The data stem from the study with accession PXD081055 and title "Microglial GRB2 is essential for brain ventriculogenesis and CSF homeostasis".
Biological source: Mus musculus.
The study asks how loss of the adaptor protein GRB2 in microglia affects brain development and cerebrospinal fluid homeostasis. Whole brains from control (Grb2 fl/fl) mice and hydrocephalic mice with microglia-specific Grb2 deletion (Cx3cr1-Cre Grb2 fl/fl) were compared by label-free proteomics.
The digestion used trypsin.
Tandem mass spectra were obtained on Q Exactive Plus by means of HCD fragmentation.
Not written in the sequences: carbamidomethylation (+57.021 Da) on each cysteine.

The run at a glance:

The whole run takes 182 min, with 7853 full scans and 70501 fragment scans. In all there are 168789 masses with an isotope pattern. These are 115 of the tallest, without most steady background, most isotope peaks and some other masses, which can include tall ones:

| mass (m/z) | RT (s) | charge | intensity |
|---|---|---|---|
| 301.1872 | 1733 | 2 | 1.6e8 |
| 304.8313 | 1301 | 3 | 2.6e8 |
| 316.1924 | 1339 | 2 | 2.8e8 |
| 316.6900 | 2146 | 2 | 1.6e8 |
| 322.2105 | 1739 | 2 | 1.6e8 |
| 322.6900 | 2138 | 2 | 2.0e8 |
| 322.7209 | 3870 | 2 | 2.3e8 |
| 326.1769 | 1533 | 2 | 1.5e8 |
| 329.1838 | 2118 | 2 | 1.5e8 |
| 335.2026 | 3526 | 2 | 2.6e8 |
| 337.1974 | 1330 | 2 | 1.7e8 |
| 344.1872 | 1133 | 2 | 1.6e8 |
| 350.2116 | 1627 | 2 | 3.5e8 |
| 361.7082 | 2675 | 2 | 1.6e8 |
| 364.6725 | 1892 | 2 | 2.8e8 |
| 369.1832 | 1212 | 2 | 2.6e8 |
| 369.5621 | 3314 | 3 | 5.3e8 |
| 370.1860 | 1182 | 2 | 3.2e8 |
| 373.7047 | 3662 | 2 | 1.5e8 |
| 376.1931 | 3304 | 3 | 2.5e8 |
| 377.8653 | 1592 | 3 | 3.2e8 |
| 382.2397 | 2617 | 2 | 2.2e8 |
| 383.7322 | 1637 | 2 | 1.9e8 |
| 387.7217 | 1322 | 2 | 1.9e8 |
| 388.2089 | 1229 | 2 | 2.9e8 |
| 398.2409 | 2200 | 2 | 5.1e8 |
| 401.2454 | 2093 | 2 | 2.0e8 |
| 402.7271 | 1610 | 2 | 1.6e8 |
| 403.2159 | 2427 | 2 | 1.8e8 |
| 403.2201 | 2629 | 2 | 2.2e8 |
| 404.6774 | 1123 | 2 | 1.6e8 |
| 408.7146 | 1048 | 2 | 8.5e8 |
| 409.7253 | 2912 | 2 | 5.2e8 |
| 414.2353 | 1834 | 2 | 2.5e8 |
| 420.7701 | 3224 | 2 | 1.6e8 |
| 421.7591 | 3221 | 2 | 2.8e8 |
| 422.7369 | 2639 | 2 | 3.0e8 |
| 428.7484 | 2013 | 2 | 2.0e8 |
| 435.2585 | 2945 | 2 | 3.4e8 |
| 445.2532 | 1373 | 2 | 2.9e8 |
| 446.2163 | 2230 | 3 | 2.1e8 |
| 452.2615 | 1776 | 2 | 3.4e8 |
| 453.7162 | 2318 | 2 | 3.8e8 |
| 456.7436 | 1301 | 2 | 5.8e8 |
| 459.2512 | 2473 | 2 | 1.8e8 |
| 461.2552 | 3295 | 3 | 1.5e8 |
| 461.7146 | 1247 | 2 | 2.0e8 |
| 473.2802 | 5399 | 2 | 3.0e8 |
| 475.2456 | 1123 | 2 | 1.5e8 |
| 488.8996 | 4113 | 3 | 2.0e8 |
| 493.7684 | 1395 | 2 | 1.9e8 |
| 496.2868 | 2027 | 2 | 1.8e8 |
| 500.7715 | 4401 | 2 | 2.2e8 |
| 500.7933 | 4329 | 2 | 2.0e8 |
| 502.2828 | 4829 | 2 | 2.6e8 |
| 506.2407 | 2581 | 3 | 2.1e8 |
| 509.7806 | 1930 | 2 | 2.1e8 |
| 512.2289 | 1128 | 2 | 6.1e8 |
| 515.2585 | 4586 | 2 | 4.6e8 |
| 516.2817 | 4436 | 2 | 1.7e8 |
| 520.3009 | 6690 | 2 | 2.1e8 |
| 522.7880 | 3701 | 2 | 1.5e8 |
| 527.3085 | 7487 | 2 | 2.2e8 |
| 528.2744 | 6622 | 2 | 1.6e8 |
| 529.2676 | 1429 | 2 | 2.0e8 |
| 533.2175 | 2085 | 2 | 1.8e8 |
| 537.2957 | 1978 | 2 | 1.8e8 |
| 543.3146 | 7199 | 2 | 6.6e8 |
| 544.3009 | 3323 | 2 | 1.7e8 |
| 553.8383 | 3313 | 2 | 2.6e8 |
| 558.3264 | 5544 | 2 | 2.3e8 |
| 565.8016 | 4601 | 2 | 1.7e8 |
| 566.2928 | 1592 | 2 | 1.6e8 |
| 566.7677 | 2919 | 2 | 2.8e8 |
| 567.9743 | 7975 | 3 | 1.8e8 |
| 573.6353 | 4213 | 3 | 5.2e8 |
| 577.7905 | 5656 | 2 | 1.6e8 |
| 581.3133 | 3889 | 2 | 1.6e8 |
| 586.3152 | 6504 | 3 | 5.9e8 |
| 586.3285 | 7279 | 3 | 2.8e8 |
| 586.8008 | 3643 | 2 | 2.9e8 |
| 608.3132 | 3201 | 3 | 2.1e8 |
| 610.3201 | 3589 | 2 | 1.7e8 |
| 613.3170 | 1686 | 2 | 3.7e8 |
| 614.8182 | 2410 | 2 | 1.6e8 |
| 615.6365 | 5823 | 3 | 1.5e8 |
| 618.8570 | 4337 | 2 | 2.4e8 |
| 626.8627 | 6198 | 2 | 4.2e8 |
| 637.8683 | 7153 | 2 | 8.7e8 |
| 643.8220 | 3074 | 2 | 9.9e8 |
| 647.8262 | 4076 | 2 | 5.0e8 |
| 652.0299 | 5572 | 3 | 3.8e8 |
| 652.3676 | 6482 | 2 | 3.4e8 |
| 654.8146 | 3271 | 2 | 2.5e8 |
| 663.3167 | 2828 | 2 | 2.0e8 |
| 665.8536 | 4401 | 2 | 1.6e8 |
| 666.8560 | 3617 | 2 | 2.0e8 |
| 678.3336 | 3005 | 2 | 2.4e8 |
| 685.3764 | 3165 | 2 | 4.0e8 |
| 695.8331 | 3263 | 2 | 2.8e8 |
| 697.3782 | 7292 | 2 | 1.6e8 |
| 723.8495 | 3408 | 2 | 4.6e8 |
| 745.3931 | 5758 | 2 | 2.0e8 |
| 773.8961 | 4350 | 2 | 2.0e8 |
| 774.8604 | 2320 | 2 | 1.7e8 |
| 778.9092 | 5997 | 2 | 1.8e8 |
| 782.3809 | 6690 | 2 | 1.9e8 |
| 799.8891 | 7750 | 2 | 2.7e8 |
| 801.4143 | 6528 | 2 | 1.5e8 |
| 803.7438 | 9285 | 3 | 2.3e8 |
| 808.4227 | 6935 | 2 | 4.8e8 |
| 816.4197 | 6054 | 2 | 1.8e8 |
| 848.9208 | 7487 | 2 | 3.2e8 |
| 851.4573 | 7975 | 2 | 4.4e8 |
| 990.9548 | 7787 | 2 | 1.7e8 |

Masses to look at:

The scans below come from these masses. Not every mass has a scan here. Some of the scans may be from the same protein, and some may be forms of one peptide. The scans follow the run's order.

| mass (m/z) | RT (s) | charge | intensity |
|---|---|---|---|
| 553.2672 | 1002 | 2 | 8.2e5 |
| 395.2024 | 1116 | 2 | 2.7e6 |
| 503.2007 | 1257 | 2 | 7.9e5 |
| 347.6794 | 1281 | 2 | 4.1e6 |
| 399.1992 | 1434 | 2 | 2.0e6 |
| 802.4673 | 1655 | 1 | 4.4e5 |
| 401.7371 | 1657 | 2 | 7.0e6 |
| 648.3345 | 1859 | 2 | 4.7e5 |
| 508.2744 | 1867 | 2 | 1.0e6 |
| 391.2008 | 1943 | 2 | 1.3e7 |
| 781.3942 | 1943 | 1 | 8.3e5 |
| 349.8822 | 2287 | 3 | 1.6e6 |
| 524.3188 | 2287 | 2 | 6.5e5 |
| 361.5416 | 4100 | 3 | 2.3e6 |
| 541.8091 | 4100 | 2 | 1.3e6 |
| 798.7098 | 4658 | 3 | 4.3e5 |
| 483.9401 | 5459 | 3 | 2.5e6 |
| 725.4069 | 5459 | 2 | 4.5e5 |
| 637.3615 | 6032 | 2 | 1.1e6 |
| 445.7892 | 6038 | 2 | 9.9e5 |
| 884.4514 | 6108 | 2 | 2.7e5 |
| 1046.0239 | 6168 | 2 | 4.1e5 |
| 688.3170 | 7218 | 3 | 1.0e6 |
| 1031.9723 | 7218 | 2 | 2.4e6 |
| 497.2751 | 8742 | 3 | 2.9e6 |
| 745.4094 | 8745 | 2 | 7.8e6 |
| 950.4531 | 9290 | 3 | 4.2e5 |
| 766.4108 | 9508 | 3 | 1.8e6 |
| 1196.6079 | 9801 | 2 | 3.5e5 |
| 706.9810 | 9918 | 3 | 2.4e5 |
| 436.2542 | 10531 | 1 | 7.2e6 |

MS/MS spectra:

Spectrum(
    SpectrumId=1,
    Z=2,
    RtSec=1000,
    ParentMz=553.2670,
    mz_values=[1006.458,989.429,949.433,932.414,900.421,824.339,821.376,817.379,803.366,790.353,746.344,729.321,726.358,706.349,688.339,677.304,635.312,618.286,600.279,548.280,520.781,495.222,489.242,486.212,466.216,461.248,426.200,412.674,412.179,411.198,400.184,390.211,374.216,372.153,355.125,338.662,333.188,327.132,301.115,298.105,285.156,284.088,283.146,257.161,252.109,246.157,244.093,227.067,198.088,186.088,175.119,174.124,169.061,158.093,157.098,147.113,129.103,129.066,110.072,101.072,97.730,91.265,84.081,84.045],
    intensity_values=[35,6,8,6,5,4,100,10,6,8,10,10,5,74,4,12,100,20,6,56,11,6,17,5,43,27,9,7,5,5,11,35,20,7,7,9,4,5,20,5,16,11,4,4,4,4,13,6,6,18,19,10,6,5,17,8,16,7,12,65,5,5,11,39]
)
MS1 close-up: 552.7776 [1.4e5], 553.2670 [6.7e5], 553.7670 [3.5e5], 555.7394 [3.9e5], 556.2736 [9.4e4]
Matched peaks:
mz,ion
175.119,y1 +R
246.157,y2 +A
333.188,y3 +S
390.211,y4 +G
461.248,y5 +A
548.280,y6 +S
635.312,y7 +S
706.349,y8 +A
821.376,y9 +D
949.433,y10 +Q
1006.458,y11 +G
157.098,b2 +VG
285.156,b3 +Q
400.184,b4 +D
158.093,y1-NH3
618.286,y7-NH3
688.339,y8-H2O
803.366,y9-H2O
932.414,y10-NH3
466.216,y10-H2O^2
989.429,y11-NH3
495.222,y11-NH3^2
129.103,a2
257.161,a3
129.066,internal AG
186.088,internal GQ
244.093,internal QD
301.115,internal GQD
372.153,internal GQDA
84.045,immonium Q-NH3
101.072,immonium Q
Possible peptides:
#1 VGQDASSAGSAR, 99%
From: Ephrin-B2 (Efnb2, P52800)

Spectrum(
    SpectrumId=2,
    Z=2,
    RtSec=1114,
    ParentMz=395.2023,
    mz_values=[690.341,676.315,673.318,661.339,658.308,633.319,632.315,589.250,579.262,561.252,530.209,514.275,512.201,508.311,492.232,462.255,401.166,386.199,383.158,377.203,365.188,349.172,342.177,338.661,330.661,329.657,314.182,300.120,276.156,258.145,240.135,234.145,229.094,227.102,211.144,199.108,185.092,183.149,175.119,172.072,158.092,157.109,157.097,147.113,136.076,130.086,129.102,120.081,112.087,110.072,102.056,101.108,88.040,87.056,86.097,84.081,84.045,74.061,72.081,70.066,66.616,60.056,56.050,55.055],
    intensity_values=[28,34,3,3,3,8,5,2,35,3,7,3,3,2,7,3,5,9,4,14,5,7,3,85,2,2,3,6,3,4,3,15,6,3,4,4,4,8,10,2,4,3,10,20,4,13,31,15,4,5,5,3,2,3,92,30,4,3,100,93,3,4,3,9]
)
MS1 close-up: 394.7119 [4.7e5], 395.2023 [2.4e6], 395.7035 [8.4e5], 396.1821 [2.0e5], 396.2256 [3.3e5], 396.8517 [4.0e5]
Matched peaks:
mz,ion
147.113,y1 +K
276.156,y2 +E
377.203,y3 +T
492.232,y4 +D
579.262,y5 +S
676.315,y6 +P
338.661,y6^2
211.144,b2 +LP
129.102,y1-H2O
130.086,y1-NH3
258.145,y2-H2O
561.252,y5-H2O
658.308,y6-H2O
329.657,y6-H2O^2
183.149,a2
386.199,p-H2O^2
157.097,internal PS-CO
185.092,internal PS
300.120,internal PSD
401.166,internal PSDT
530.209,internal PSDTE
70.066,immonium P
74.061,immonium T
84.045,immonium E-H2O
84.081,immonium K-NH3
86.097,immonium L/I
88.040,immonium D
101.108,immonium K
102.056,immonium E
Possible peptides:
#1 LPSDTEK, 99%
From: Reticulon-4 (Rtn4, Q99P72)

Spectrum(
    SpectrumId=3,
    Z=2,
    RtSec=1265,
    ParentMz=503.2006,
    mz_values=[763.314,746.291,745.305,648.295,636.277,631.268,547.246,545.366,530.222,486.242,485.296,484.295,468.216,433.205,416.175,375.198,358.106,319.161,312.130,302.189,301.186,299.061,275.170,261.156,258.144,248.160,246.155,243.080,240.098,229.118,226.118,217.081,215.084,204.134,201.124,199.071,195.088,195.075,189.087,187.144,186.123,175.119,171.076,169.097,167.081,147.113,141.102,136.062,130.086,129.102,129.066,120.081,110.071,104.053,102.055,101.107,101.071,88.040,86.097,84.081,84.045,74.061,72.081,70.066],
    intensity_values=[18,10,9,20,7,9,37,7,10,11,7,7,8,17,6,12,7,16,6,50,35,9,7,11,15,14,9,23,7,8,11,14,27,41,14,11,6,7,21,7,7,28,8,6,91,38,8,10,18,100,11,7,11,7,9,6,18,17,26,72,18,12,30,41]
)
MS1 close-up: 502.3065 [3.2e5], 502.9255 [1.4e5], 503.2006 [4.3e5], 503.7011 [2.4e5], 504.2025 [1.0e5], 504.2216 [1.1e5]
Matched peaks:
mz,ion
147.113,y1 +K
204.134,y2 +G
319.161,y3 +D
433.205,y4 +N
547.246,y5 +N
648.295,y6 +T
763.314,y7 +D
243.080,b2 +(-17.03)-QM
358.106,b3 +D
129.102,y1-H2O
130.086,y1-NH3
186.123,y2-H2O
416.175,y4-NH3
530.222,y5-NH3
631.268,y6-NH3
745.305,y7-H2O
746.291,y7-NH3
84.045,a1
215.084,a2
74.061,immonium T
84.081,immonium K-NH3
88.040,immonium D
101.071,immonium Q
101.107,immonium K
104.053,immonium M
Possible peptides:
#1 (-17.03)-QMDTNNDGK, 99%
From: Neuron-specific calcium-binding protein hippocalcin (Hpca, P84075) (or a close relative)

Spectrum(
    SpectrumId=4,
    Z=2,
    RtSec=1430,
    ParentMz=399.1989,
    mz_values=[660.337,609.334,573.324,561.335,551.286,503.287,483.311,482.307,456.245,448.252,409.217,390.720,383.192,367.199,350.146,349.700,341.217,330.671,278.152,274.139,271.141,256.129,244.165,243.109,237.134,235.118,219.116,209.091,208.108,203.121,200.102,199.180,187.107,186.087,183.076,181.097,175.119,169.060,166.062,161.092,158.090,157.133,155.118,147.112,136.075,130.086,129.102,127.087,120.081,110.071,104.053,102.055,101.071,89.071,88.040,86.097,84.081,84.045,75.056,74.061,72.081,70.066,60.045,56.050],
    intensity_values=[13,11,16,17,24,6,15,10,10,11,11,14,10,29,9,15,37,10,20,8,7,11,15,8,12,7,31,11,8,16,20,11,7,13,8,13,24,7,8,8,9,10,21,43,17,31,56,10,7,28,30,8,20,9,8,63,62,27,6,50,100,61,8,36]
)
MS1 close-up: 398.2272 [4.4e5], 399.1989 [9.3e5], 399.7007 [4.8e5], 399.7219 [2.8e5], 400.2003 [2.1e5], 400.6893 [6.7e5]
Matched peaks:
mz,ion
147.112,y1 +K
278.152,y2 +M
551.286,y5 +SSV
129.102,y1-H2O
130.086,y1-NH3
456.245,b5-CH4SO
219.116,a2
367.199,p-CH4SO^2
256.129,internal VSS-H2O
274.139,internal VSS
60.045,immonium S
72.081,immonium V
84.081,immonium K-NH3
104.053,immonium M
Possible peptides:
#1 M(+15.99)VSSVMK, 95%
From: Neuron-specific calcium-binding protein hippocalcin (Hpca, P84075) (or a close relative)

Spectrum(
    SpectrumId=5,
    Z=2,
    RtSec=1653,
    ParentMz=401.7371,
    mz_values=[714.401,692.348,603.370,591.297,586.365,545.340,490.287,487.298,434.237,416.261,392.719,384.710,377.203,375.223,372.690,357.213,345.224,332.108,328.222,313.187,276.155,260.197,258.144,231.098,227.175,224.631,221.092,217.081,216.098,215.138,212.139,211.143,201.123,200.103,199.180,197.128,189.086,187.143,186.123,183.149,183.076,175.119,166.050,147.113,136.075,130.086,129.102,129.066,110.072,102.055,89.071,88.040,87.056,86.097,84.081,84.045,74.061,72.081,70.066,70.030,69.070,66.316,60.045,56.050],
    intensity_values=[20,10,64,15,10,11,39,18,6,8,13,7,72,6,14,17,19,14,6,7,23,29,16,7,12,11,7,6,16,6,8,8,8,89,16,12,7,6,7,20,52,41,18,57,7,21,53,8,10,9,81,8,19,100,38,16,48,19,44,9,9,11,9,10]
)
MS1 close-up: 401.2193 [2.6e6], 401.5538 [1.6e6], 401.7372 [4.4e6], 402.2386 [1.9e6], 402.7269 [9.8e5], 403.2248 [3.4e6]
Matched peaks:
mz,ion
147.113,y1 +K
276.155,y2 +E
377.203,y3 +T
490.287,y4 +I
603.370,y5 +I
200.103,b2 +AQ
313.187,b3 +I
129.102,y1-H2O
130.086,y1-NH3
258.144,y2-H2O
714.401,y6-NH3
357.213,y6-H2O^2
183.076,b2-NH3
187.143,internal IT-CO
197.128,internal IT-H2O
199.180,internal II-CO
215.138,internal IT
227.175,internal II
231.098,internal TE
328.222,internal IIT
74.061,immonium T
84.045,immonium E-H2O
84.081,immonium K-NH3
86.097,immonium L/I
102.055,immonium E
Possible peptides:
#1 AQIITEK, 99%
From: Reticulon-4 (Rtn4, Q99P72)

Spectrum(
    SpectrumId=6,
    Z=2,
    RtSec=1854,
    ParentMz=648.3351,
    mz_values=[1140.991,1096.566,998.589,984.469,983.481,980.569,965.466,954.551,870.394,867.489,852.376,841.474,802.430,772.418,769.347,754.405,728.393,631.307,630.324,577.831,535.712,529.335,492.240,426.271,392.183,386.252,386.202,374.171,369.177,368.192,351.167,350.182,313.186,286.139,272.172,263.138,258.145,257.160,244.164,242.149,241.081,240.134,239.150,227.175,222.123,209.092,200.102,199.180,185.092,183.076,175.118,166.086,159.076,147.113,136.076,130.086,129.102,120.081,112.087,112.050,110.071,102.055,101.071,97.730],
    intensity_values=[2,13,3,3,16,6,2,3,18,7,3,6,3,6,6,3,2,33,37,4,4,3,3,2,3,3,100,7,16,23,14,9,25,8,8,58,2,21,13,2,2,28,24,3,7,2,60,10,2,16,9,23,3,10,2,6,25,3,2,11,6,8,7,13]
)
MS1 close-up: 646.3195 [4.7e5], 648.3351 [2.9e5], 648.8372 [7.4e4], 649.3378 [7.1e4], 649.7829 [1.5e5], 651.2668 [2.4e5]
Compared with scan 5, the neutral mass is about 493.20 Da heavier. The peaks in common include that scan's b2, b3 and y1. Shifted by that mass: scan 5's y2 to 769.347 (y6 here), y3 to 870.394 (y7 here), y4 to 983.481 (y8 here), y5 to 1096.566 (y9 here).
Matched peaks:
mz,ion
147.113,y1 +K
244.164,y2 +P
769.347,y6
870.394,y7 +T
983.481,y8 +I
492.240,y8^2
1096.566,y9 +I
200.102,b2 +AQ
313.186,b3 +I
426.271,b4 +I
129.102,y1-H2O
130.086,y1-NH3
772.418,y7-H3PO4
852.376,y7-H2O
965.466,y8-H2O
998.589,y9-H3PO4
183.076,b2-NH3
867.489,b8-H2O
101.071,immonium Q
102.055,immonium E
Possible peptides:
#1 AQIITEKTS(+79.97)PK, 75%
#2 AQIITEKT(+79.97)SPK, 20%
The fragments leave the site open.
From: Reticulon-4 (Rtn4, Q99P72)

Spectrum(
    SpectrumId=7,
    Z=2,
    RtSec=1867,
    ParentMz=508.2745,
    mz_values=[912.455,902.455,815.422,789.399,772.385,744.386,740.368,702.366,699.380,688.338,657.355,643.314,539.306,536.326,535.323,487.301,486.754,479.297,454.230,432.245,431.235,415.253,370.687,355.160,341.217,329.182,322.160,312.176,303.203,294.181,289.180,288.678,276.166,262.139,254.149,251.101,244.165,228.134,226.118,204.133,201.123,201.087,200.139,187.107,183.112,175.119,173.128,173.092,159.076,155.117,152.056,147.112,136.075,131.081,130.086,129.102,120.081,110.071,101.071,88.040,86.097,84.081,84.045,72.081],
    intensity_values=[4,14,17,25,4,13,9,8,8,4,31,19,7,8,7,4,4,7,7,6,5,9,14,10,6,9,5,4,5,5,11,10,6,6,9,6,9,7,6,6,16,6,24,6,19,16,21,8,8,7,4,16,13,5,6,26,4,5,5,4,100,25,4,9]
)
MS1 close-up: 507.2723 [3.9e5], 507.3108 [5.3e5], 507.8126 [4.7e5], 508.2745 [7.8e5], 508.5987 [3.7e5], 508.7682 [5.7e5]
Matched peaks:
mz,ion
147.112,y1 +K
204.133,y2 +G
303.203,y3 +V
432.245,y4 +E
657.355,y6 +PQ
329.182,y6^2
744.386,y7 +S
815.422,y8 +A
902.455,y9 +S
201.123,b2 +LS
129.102,y1-H2O
130.086,y1-NH3
187.107,y2-NH3
183.112,b2-H2O
254.149,b3-H2O
173.128,a2
244.165,a3
131.081,internal SA-CO
159.076,internal SA
226.118,internal PQ
355.160,internal PQE
454.230,internal PQEV
72.081,immonium V
84.045,immonium E-H2O
84.081,immonium K-NH3
86.097,immonium L/I
101.071,immonium Q
Possible peptides:
#1 LSASPQEVGK, 99%
From: Reticulon-4 (Rtn4, Q99P72)

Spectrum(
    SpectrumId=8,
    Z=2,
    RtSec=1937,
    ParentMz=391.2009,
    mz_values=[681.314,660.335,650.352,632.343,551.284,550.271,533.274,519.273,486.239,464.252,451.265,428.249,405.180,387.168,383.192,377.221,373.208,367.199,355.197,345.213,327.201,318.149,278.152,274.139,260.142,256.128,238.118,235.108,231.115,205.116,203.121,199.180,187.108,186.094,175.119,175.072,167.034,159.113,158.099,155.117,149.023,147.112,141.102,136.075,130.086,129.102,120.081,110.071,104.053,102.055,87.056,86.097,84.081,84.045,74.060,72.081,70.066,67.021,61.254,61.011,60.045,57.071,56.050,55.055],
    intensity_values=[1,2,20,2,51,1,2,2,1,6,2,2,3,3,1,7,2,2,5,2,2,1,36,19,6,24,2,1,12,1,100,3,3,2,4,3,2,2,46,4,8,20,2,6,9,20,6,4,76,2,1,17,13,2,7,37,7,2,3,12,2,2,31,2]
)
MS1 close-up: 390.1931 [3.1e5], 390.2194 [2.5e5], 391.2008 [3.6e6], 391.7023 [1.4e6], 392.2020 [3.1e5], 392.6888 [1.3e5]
Compared with scan 4, this peptide measures about 16.00 Da lighter. Recurring here: scan 4's y1, y2 and y5.
Matched peaks:
mz,ion
147.112,y1 +K
278.152,y2 +M
377.221,y3 +V
464.252,y4 +S
551.284,y5 +S
650.352,y6 +V
231.115,b2 +MV
318.149,b3 +S
405.180,b4 +S
129.102,y1-H2O
130.086,y1-NH3
260.142,y2-H2O
533.274,y5-H2O
632.343,y6-H2O
387.168,b4-H2O
486.239,b5-H2O
203.121,a2
159.113,internal VS-CO
175.072,internal SS
187.108,internal VS
256.128,internal VSS-H2O
274.139,internal VSS
373.208,internal VSSV
60.045,immonium S
72.081,immonium V
84.081,immonium K-NH3
104.053,immonium M
Possible peptides:
#1 MVSSVMK, 99%
From: Neuron-specific calcium-binding protein hippocalcin (Hpca, P84075) (or a close relative)

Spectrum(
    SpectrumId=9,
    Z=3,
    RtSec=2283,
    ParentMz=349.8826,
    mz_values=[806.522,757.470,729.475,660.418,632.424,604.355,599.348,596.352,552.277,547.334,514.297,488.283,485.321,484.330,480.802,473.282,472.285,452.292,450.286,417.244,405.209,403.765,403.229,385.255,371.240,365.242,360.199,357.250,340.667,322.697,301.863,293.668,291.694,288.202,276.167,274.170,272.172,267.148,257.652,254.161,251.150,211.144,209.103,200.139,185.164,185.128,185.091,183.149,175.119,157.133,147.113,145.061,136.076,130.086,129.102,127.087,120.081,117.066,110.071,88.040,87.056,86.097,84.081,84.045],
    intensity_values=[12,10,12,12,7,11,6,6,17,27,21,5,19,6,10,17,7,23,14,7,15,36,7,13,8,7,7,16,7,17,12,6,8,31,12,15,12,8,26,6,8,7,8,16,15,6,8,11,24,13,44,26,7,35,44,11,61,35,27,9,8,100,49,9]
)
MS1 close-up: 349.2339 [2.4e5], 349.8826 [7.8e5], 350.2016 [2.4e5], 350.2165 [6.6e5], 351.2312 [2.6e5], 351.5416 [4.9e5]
Matched peaks:
mz,ion
147.113,y1 +K
357.250,y3 +PL
806.522,y7
403.765,y7^2
452.292,y8^2 +P
301.863,y8^3
480.802,y9^2 +G
145.061,b2 +SG
129.102,y1-H2O
130.086,y1-NH3
472.285,y9-NH3^2
117.066,a2
547.334,internal PPRPV
660.418,internal PRPVPL
84.081,immonium K-NH3
86.097,immonium L/I
Possible peptides:
#1 SGPPRPVPLK, 99%
From: NADP-dependent malic enzyme, mitochondrial (Me3, Q8BMF3)

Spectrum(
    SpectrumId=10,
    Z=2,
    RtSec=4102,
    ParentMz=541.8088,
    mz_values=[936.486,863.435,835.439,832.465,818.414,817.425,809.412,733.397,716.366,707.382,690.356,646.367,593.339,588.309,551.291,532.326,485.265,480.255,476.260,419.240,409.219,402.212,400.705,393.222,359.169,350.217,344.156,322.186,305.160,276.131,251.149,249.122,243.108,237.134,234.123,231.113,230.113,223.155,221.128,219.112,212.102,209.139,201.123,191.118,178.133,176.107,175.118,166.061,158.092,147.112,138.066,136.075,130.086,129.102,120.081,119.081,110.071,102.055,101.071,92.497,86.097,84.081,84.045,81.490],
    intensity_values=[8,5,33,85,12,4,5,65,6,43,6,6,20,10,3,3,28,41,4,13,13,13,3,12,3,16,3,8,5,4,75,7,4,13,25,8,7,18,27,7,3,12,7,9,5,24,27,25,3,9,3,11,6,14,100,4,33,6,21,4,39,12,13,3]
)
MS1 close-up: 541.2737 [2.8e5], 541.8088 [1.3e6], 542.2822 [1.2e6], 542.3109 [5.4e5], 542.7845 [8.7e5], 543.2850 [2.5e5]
Matched peaks:
mz,ion
175.118,y1 +R
322.186,y2 +F
419.240,y3 +P
532.326,y4 +I
646.367,y5 +N
733.397,y6 +S
832.465,y7 +V
485.265,y8^2 +H
251.149,b2 +LH
350.217,b3 +V
551.291,b5 +SN
158.092,y1-NH3
305.160,y2-NH3
402.212,y3-NH3
716.366,y6-NH3
476.260,y8-H2O^2
223.155,a2
209.139,internal HV-CO
237.134,internal HV
86.097,immonium L/I
110.071,immonium H
120.081,immonium F
Possible peptides:
#1 LHVSNIPFR, 99%
From: RNA binding protein fox-1 homolog 3 (Rbfox3, Q8BIF2) (or a close relative)
Looks chimeric with: FTQNLSAFR, charge 2, m/z 542.28; its peaks: b2 249.122, y3 393.222, y4 480.255, y5 593.339, y6 707.382, y7 835.439, y8 936.486

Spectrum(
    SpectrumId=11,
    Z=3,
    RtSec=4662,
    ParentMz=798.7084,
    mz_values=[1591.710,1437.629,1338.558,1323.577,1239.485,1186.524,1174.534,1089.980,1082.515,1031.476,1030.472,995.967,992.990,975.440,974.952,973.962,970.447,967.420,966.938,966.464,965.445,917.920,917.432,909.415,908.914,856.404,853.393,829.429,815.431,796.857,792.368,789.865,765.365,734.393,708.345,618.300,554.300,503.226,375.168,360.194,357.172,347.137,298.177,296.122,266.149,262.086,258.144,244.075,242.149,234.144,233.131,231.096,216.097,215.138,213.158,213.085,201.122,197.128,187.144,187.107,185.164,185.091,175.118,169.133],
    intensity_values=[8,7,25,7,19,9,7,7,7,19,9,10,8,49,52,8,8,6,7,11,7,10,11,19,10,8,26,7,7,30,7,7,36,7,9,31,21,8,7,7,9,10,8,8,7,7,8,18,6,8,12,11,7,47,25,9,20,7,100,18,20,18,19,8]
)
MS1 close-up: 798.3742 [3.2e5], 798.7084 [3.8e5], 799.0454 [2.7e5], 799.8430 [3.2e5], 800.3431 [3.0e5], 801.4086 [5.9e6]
Matched peaks:
mz,ion
175.118,y1 +R
618.300,y5
765.365,y6 +F
1030.472,y8 +HQ
1174.534,y10 +GS
796.857,y14^2
853.393,y15^2 +I
917.432,y16^2 +Q
973.962,y17^2 +L
187.107,b2 +SV
347.137,b3 +C
554.300,y5-CH4SO
829.429,y7-CH4SO
908.914,y16-NH3^2
965.445,y17-NH3^2
375.168,internal CTL
503.226,internal CTLQ
909.415,y16-NH3^2 M+1
Possible peptides:
#1 SVCTLQITDTTGSHQFPAM(+15.99)QR, 99%
From: GTP-binding protein Di-Ras1 (Diras1, Q91Z61)

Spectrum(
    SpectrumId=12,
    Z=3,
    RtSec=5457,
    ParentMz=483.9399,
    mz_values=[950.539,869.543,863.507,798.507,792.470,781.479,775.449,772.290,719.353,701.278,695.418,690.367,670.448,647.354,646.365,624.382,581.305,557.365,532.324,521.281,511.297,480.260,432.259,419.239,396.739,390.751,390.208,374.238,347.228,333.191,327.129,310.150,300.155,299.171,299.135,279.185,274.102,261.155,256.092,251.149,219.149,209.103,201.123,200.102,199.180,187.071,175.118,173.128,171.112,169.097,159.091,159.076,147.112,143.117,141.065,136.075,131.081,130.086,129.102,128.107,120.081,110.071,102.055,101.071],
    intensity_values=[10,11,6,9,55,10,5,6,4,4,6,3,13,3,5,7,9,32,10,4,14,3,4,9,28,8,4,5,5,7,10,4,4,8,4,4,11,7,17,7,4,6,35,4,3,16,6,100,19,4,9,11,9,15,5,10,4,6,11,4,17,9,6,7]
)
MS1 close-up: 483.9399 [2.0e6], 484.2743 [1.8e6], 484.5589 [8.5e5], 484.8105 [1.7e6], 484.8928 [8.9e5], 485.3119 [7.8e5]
Matched peaks:
mz,ion
147.112,y1 +K
261.155,y2 +N
131.081,y2^2
374.238,y3 +L
511.297,y4 +H
624.382,y5 +L
695.418,y6 +A
792.470,y7 +P
396.739,y7^2
863.507,y8 +A
432.259,y8^2
950.539,y9 +S
201.123,b2 +SL
129.102,y1-H2O
130.086,y1-NH3
775.449,y7-NH3
173.128,a2
141.065,internal SA-H2O
159.076,internal SA
169.097,internal AP
187.071,internal GE
251.149,internal LH
256.092,internal GES-H2O
274.102,internal GES
300.155,internal LGE
419.239,internal PALH
532.324,internal PALHL
646.365,internal PALHLN
102.055,immonium E
110.071,immonium H
Possible peptides:
#1 SLLGESAPALHLNK, 99%
From: Arf-GAP domain and FG repeat-containing protein 1 (Agfg1, Q8K2K6)
Looks chimeric with: VAQLPLSLK, charge 2, m/z 484.81; its peaks: b2 171.112, b3 299.171, y3 347.228, y5 557.365, y6 670.448, y7 798.507, y8 869.543

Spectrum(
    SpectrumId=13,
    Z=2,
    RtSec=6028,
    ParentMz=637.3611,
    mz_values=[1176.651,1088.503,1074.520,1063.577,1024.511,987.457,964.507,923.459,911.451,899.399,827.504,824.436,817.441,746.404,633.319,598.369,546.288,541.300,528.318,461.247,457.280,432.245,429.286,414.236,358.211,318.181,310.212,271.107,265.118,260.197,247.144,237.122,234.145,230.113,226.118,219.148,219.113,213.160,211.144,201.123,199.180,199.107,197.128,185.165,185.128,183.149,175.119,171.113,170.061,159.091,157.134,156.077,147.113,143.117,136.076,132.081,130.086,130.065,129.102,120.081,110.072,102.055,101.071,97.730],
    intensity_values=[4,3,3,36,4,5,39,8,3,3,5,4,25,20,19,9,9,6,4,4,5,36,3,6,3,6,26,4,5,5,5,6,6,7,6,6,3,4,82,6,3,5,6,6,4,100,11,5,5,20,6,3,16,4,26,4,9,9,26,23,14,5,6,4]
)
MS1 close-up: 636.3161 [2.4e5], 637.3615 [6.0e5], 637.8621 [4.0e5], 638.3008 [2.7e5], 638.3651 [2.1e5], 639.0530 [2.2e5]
Matched peaks:
mz,ion
147.113,y1 +K
234.145,y2 +S
432.245,y4 +PT
546.288,y5 +N
633.319,y6 +S
746.404,y7 +L
817.441,y8 +A
964.507,y9 +F
1063.577,y10 +V
1176.651,y11 +I
211.144,b2 +PI
310.212,b3 +V
457.280,b4 +F
528.318,b5 +A
129.102,y1-H2O
130.086,y1-NH3
414.236,y4-H2O
183.149,a2
429.286,a4
157.134,internal AL-CO
171.113,internal PT-CO
185.128,internal AL
185.165,internal IV-CO
199.107,internal PT
201.123,internal LS
213.160,internal IV
219.113,internal FA
219.148,internal VF-CO
247.144,internal VF
318.181,internal VFA
120.081,immonium F
Possible peptides:
#1 PIVFALSNPTSK, 99%
From: NADP-dependent malic enzyme, mitochondrial (Me3, Q8BMF3)

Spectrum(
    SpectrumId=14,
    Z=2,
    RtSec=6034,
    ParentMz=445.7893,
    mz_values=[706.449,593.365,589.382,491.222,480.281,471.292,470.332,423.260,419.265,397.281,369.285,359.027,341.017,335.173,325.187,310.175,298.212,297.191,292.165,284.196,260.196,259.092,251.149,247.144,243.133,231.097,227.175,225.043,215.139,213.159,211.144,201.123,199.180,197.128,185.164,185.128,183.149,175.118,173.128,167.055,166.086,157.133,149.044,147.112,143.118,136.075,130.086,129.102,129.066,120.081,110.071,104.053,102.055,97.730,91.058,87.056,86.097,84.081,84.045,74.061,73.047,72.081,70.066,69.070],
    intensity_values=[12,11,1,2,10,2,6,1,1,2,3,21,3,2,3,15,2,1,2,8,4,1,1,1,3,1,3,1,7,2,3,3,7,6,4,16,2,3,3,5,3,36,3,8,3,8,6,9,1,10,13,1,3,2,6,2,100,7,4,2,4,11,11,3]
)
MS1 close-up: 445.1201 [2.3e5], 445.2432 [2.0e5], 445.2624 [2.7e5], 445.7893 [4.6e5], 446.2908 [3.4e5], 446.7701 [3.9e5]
Matched peaks:
mz,ion
147.112,y1 +K
310.175,y2 +Y
423.260,y3 +I
480.281,y4 +G
593.365,y5 +L
706.449,y6 +I
185.128,b2 +AL
298.212,b3 +I
129.102,y1-H2O
130.086,y1-NH3
292.165,y2-H2O
157.133,a2
199.180,internal LI-CO
227.175,internal LI
284.196,internal ILG
397.281,internal LILG
84.081,immonium K-NH3
86.097,immonium L/I
136.075,immonium Y
Possible peptides:
#1 ALILGIYK, 99%
From: RAS guanyl-releasing protein 2 (Rasgrp2, Q9QUG9)

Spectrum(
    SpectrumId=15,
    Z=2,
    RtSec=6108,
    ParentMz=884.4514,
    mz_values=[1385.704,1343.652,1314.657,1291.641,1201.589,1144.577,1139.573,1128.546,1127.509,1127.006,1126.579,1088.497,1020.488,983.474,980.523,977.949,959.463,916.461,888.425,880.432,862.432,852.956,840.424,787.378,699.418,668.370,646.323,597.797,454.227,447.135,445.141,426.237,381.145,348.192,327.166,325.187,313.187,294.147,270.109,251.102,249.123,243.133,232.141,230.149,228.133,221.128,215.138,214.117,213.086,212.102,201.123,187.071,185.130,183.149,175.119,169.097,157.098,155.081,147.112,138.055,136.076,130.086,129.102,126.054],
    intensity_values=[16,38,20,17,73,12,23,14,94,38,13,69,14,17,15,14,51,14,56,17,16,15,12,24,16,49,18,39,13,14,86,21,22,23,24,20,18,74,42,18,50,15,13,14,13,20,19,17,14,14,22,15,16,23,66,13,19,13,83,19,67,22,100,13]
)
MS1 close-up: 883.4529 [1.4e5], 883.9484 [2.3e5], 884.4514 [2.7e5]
Matched peaks:
mz,ion
175.119,y1 +R
232.141,y2 +G
787.378,y11
888.425,y12 +T
959.463,y13 +A
1088.497,y14 +E
1201.589,y15 +L
1385.704,y17 +AL
155.081,b2 +GP
270.109,b3 +D
454.227,b5 +LA
Possible peptides:
#1 GPDLALLEATGGAAGGGGAGR, 99%
From: BTB/POZ domain-containing adapter for CUL3-mediated RhoA degradation protein 1 (Kctd13, Q8BGV7)

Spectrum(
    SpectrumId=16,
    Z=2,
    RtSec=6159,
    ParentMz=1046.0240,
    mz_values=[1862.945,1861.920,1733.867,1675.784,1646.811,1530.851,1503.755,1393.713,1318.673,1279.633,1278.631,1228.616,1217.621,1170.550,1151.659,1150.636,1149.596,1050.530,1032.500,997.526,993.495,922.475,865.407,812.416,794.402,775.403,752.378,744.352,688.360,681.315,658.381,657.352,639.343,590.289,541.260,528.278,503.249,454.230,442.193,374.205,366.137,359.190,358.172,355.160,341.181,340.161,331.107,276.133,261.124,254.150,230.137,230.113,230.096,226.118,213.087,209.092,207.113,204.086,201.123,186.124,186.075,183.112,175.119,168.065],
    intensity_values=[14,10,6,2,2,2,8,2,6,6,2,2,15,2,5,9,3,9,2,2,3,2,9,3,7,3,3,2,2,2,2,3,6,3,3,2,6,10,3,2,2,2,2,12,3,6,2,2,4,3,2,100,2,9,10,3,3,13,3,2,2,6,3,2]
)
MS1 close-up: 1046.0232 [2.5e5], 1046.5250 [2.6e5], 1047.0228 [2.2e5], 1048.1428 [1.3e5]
Matched peaks:
mz,ion
230.113,y2 +PN
358.172,y3 +Q
1279.633,y11
201.123,b2 +LS
359.190,b4 +AS
812.416,b8
997.526,b10 +GK
1733.867,b16
1861.920,b17 +Q
213.087,y2-NH3
340.161,y3-H2O
183.112,b2-H2O
254.150,b3-H2O
341.181,b4-H2O
794.402,b8-H2O
922.475,b17-H2O^2
186.124,internal GK
226.118,internal PQ
261.124,internal PY
276.133,internal FQ
355.160,internal PQE
374.205,internal PYL
442.193,internal SPQE
454.230,internal PQEV
503.249,internal PYLE
639.343,internal PQEVGK
Possible peptides:
#1 LSASPQEVGKPYLESFQPN, 90%
From: Reticulon-4 (Rtn4, Q99P72)

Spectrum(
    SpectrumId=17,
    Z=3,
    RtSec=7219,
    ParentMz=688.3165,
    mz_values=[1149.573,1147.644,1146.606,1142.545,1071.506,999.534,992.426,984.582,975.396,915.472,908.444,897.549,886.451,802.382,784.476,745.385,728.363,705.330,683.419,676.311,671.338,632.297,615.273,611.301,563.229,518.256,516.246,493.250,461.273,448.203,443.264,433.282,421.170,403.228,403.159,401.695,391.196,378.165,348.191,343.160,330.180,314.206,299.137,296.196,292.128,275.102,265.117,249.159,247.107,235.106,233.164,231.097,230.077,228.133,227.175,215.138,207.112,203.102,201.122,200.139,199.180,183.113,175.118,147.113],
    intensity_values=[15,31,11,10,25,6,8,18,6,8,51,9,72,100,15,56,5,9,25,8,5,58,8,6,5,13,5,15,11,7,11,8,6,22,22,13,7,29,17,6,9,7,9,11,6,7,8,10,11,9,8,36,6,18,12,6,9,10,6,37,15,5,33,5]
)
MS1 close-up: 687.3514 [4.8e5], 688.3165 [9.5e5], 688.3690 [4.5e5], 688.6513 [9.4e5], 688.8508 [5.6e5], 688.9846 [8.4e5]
Matched peaks:
mz,ion
175.118,y1 +R
403.228,y3 +LD
518.256,y4 +D
632.297,y5 +N
745.385,y6 +L
908.444,y7 +Y
1071.506,y8 +Y
1142.545,y9 +A
421.170,b3 +EYQ
992.426,b9
615.273,y5-NH3
275.102,b2-H2O
403.159,b3-H2O
516.246,b4-H2O
975.396,b9-NH3
265.117,a2
343.160,internal LND
391.196,internal YLN
Possible peptides:
#1 EYQLNDSAAYYLNDLDR, 99%
From: Guanine nucleotide-binding protein G(i) subunit alpha-1 (Gnai1, B2RSH2) (or a close relative)
Looks chimeric with: ILSFIPPDGNFR, charge 2, m/z 688.37; its peaks: b2 227.175, b3 314.206, b4 461.273, y4 493.250, y6 705.330, y7 802.382

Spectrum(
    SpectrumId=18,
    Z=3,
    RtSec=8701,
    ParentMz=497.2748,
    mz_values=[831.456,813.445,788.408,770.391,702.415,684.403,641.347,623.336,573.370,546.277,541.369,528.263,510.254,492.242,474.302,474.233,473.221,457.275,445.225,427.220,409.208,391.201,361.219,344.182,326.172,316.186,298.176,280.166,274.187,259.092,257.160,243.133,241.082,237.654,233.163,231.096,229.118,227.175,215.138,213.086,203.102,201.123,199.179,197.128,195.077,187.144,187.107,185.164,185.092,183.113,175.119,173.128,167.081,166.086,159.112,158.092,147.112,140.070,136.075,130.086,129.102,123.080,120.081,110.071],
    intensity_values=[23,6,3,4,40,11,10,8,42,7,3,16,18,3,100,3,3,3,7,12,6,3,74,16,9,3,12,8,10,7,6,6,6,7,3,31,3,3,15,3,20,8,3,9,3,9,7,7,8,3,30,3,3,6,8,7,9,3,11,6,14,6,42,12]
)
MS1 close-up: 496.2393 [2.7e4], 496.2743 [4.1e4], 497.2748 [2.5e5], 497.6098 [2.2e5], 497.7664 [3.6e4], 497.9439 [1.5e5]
Matched peaks:
mz,ion
175.119,y1 +R
274.187,y2 +V
361.219,y3 +S
474.302,y4 +L
237.654,y4^2
573.370,y5 +V
702.415,y6 +E
831.456,y7 +E
231.096,b2 +TE
344.182,b3 +L
445.225,b4 +T
546.277,b5 +T
788.408,b7 +LE
158.092,y1-NH3
257.160,y2-NH3
457.275,y4-NH3
684.403,y6-H2O
813.445,y7-H2O
213.086,b2-H2O
326.172,b3-H2O
427.220,b4-H2O
528.263,b5-H2O
641.347,b6-H2O
770.391,b7-H2O
203.102,a2
316.186,a3
159.112,internal SV-CO
173.128,internal LS-CO
183.113,internal LS-H2O
187.107,internal SV
187.144,internal LT-CO
197.128,internal LT-H2O
201.123,internal LS
215.138,internal LT
229.118,internal EV
241.082,internal EE-H2O
243.133,internal EL
259.092,internal EE
473.221,internal TLEE
Possible peptides:
#1 TELTTLEEVLSVR, 99%
From: Protein tweety homolog 1 (Ttyh1, Q9D3A9)

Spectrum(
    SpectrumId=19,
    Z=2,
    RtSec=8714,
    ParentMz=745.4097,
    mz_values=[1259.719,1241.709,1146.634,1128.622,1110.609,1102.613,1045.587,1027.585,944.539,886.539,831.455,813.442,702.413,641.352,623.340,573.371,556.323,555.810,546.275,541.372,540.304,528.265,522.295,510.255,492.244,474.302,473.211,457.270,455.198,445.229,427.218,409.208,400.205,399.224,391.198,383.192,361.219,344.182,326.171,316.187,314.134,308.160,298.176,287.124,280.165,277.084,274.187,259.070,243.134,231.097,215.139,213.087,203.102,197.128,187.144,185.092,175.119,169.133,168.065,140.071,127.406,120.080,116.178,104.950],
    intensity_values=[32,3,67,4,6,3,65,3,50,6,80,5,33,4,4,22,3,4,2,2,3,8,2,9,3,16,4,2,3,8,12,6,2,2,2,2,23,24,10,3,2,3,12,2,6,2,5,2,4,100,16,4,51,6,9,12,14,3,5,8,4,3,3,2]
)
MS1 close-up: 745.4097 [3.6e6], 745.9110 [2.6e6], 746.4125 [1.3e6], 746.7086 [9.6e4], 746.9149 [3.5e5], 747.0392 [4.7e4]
The same neutral mass as scan 18, at another charge and at about the same time. The peaks in common include that scan's b5, y1, y2, y3, y4, y5, y6 and y7.
Matched peaks:
mz,ion
175.119,y1 +R
274.187,y2 +V
361.219,y3 +S
474.302,y4 +L
573.371,y5 +V
702.413,y6 +E
831.455,y7 +E
944.539,y8 +L
1045.587,y9 +T
1146.634,y10 +T
1259.719,y11 +L
231.097,b2 +TE
344.182,b3 +L
445.229,b4 +T
546.275,b5 +T
813.442,y7-H2O
1027.585,y9-H2O
1128.622,y10-H2O
1241.709,y11-H2O
213.087,b2-H2O
326.171,b3-H2O
427.218,b4-H2O
528.265,b5-H2O
641.352,b6-H2O
203.102,a2
316.187,a3
187.144,internal LT-CO
197.128,internal LT-H2O
215.139,internal LT
243.134,internal EL
Possible peptides:
#1 TELTTLEEVLSVR, 99%
From: Protein tweety homolog 1 (Ttyh1, Q9D3A9)

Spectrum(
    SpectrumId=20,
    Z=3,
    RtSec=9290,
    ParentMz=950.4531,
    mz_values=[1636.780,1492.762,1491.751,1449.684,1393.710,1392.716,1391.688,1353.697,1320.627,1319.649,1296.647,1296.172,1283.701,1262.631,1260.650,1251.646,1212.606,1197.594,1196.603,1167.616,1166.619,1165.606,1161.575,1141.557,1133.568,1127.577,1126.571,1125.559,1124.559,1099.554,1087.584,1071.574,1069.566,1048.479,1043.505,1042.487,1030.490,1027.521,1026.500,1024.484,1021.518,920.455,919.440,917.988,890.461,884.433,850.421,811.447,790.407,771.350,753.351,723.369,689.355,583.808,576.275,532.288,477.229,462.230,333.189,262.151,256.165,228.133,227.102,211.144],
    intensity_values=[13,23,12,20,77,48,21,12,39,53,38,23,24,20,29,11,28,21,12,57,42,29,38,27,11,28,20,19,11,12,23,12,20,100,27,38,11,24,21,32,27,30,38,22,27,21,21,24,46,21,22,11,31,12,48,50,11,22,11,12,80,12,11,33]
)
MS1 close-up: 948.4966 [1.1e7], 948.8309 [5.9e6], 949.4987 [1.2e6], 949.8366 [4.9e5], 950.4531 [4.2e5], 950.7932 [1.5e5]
Matched peaks:
mz,ion
262.151,y2 +SR
333.189,y3 +A
462.230,y4 +E
576.275,y5 +N
689.355,y6 +L
790.407,y7 +T
919.440,y8 +E
1048.479,y9 +E
1161.575,y10 +I
1262.631,y11 +T
1319.649,y12 +G
1636.780,y15 +STE
771.350,b7
884.433,b8 +L
1042.487,b10 +SA
1141.557,b11 +V
1212.606,b12 +A
1030.490,y9-H2O
477.229,b9-H2O^2
1024.484,b10-H2O
1124.559,b11-NH3
1125.559,b11-NH3 M+1
1126.571,b11-NH3 M+2
Possible peptides:
#1 EHGYLGNLSAVASTEGTIEETLNEASR isolated at M+1, 75%
From: Reticulon-4 (Rtn4, Q99P72), if the peptide is right

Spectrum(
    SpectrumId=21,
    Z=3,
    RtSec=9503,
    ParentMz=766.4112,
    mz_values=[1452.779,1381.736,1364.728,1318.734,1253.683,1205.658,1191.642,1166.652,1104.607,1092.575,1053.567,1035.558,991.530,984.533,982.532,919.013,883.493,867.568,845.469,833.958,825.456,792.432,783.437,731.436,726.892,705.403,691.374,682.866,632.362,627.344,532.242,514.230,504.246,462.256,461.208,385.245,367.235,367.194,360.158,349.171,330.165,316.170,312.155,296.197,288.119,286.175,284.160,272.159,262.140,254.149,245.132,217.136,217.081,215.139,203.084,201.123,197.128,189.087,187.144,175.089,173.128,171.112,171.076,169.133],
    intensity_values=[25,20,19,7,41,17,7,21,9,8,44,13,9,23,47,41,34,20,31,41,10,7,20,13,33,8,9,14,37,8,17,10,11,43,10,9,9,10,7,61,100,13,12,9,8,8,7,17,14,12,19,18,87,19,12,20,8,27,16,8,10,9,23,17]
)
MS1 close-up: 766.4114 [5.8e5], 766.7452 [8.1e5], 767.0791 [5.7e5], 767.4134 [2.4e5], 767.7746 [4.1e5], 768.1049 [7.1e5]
Matched peaks:
mz,ion
262.140,y2 +DK
349.171,y3 +S
175.089,y3^2
462.256,y4 +I
632.362,y6 +GI
731.436,y7 +V
845.469,y8 +N
982.532,y9 +H
1053.567,y10 +A
1166.652,y11 +L
1253.683,y12 +S
627.344,y12^2
1381.736,y13 +Q
691.374,y13^2
783.437,y15^2 +LA
833.958,y16^2 +T
883.493,y17^2 +V
919.013,y18^2 +A
984.533,y19^2 +M
217.081,b2 +TD
330.165,b3 +L
461.208,b4 +M
532.242,b5 +A
1035.558,y10-H2O
1364.728,y13-NH3
682.866,y13-NH3^2
312.155,b3-H2O
514.230,b5-H2O
189.087,a2
504.246,a5
171.112,internal AV
173.128,internal VT-CO
187.144,internal TL-CO
197.128,internal TL-H2O
201.123,internal VT
203.084,internal MA
215.139,internal TL
217.136,internal LM-CO
245.132,internal LM
254.149,internal AVT-H2O
272.159,internal AVT
286.175,internal TLA
316.170,internal LMA
360.158,internal DLM
385.245,internal AVTL
Possible peptides:
#1 TDLMAVTLAQSLAHNVGIISDK, 99%
From: Disintegrin and metalloproteinase domain-containing protein 22 (Adam22, Q9R1V6)

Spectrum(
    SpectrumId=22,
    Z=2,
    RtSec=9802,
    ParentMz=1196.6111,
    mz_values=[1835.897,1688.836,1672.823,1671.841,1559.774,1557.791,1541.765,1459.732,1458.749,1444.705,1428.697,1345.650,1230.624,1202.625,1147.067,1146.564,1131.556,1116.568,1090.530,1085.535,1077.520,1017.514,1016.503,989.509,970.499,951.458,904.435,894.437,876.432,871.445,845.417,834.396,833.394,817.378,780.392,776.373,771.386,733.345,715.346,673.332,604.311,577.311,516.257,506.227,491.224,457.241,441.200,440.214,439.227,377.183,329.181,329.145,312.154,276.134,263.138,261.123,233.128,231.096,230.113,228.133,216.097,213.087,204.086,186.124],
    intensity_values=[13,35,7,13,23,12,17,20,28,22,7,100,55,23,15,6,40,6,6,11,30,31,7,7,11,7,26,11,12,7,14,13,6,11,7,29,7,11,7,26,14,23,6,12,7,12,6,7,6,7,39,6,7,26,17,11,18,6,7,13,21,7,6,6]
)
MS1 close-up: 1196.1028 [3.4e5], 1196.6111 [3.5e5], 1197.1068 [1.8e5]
Matched peaks:
mz,ion
329.181,y3-H2O
Possible peptides:
#1 M(+15.99)TQGNLSGERLTRAVVVCGEAK, 35%

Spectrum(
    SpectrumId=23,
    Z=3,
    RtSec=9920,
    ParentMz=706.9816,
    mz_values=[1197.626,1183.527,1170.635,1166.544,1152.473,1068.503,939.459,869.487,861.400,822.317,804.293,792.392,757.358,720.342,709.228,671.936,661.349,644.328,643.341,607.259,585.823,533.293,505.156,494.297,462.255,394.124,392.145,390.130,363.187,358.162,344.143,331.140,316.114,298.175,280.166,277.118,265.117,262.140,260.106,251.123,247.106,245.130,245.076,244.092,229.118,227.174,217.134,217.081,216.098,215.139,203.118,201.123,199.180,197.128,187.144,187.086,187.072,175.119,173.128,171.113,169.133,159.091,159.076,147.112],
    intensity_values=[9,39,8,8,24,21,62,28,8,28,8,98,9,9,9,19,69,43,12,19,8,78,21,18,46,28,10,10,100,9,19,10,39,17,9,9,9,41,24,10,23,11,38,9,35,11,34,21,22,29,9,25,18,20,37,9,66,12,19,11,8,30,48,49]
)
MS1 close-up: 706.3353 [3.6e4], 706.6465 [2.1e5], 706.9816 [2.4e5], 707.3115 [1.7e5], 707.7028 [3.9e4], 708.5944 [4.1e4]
Matched peaks:
mz,ion
147.112,y1 +K
262.140,y2 +D
363.187,y3 +T
462.255,y4 +V
533.293,y5 +A
661.349,y6 +Q
792.392,y7 +M
939.459,y8 +F
1068.503,y9 +E
1183.527,y10 +D
187.072,b2 +GE
316.114,b3 +E
709.228,b6 +YDD
822.317,b7 +L
643.341,y6-H2O
644.328,y6-NH3
159.076,a2
171.113,internal AV
173.128,internal VT-CO
199.180,internal LL-CO
201.123,internal VT
217.081,internal TD
227.174,internal LL
229.118,internal DL
245.076,internal DE
260.106,internal MQ
277.118,internal EF
331.140,internal MQA
344.143,internal DDL
358.162,internal LDE
392.145,internal DEF
394.124,internal YDD
Possible peptides:
#1 GEEYDDLLDEFMQAVTDK isolated at M+1, 99%
From: NADP-dependent malic enzyme, mitochondrial (Me3, Q8BMF3)

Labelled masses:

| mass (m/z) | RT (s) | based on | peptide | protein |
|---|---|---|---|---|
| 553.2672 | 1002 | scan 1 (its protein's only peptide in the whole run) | VGQDASSAGSAR | Efnb2 (rests on one peptide) |
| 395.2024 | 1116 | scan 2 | LPSDTEK | Rtn4 |
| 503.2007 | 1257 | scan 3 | (-17.03)-QMDTNNDGK | Hpca (or a close relative) |
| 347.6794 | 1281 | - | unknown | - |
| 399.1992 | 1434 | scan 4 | M(+15.99)VSSVMK | Hpca (or a close relative) |
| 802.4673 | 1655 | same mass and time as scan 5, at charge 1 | AQIITEK | Rtn4 |
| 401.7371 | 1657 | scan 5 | AQIITEK | Rtn4 |
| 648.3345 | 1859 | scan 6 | AQIITEKTS(+79.97)PK (site uncertain) | Rtn4 |
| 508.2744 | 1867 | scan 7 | LSASPQEVGK | Rtn4 |
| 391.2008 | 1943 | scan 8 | MVSSVMK | Hpca (or a close relative) |
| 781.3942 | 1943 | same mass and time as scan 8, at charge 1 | MVSSVMK | Hpca (or a close relative) |
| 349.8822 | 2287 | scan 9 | SGPPRPVPLK | Me3 |
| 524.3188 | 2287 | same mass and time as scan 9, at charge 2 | SGPPRPVPLK | Me3 |
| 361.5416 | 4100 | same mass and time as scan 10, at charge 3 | LHVSNIPFR | Rbfox3 (or a close relative) |
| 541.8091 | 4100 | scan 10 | LHVSNIPFR | Rbfox3 (or a close relative) |
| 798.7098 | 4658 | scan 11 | SVCTLQITDTTGSHQFPAM(+15.99)QR | Diras1 |
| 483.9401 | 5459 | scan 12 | SLLGESAPALHLNK | Agfg1 |
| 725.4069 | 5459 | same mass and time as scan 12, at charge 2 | SLLGESAPALHLNK | Agfg1 |
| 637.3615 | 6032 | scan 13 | PIVFALSNPTSK | Me3 |
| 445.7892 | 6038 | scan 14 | ALILGIYK | Rasgrp2 |
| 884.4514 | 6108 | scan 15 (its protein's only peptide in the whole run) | GPDLALLEATGGAAGGGGAGR | Kctd13 (rests on one peptide) |
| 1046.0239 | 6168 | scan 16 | LSASPQEVGKPYLESFQPN | Rtn4 |
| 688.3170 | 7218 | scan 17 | EYQLNDSAAYYLNDLDR | Gnai1 (or a close relative) |
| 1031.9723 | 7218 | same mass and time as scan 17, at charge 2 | EYQLNDSAAYYLNDLDR | Gnai1 (or a close relative) |
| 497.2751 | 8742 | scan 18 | TELTTLEEVLSVR | Ttyh1 |
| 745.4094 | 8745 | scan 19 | TELTTLEEVLSVR | Ttyh1 |
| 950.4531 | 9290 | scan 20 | EHGYLGNLSAVASTEGTIEETLNEASR isolated at M+1 (uncertain) | Rtn4, if the peptide is right |
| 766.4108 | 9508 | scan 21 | TDLMAVTLAQSLAHNVGIISDK | Adam22 |
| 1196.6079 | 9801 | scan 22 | M(+15.99)TQGNLSGERLTRAVVVCGEAK (only a guess) | - |
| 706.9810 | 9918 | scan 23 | GEEYDDLLDEFMQAVTDK isolated at M+1 | Me3 |
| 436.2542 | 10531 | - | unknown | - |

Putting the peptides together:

- Scans 2, 5, 6, 7 and 16: 5 peptides of Reticulon-4 (Rtn4, Q99P72). These scans cover residues 481-491, 765-783 and 951-957 of its 1162 residues. Scan 20 may belong here too.
- Scans 3, 4 and 8: 2 peptides of Neuron-specific calcium-binding protein hippocalcin (Hpca, P84075). These scans cover residues 131-137 and 155-163 of its 193 residues. Each could also come from a close relative.
- Scans 9, 13 and 23: 3 peptides of NADP-dependent malic enzyme, mitochondrial (Me3, Q8BMF3). These scans cover residues 38-47, 253-270 and 436-447 of its 604 residues.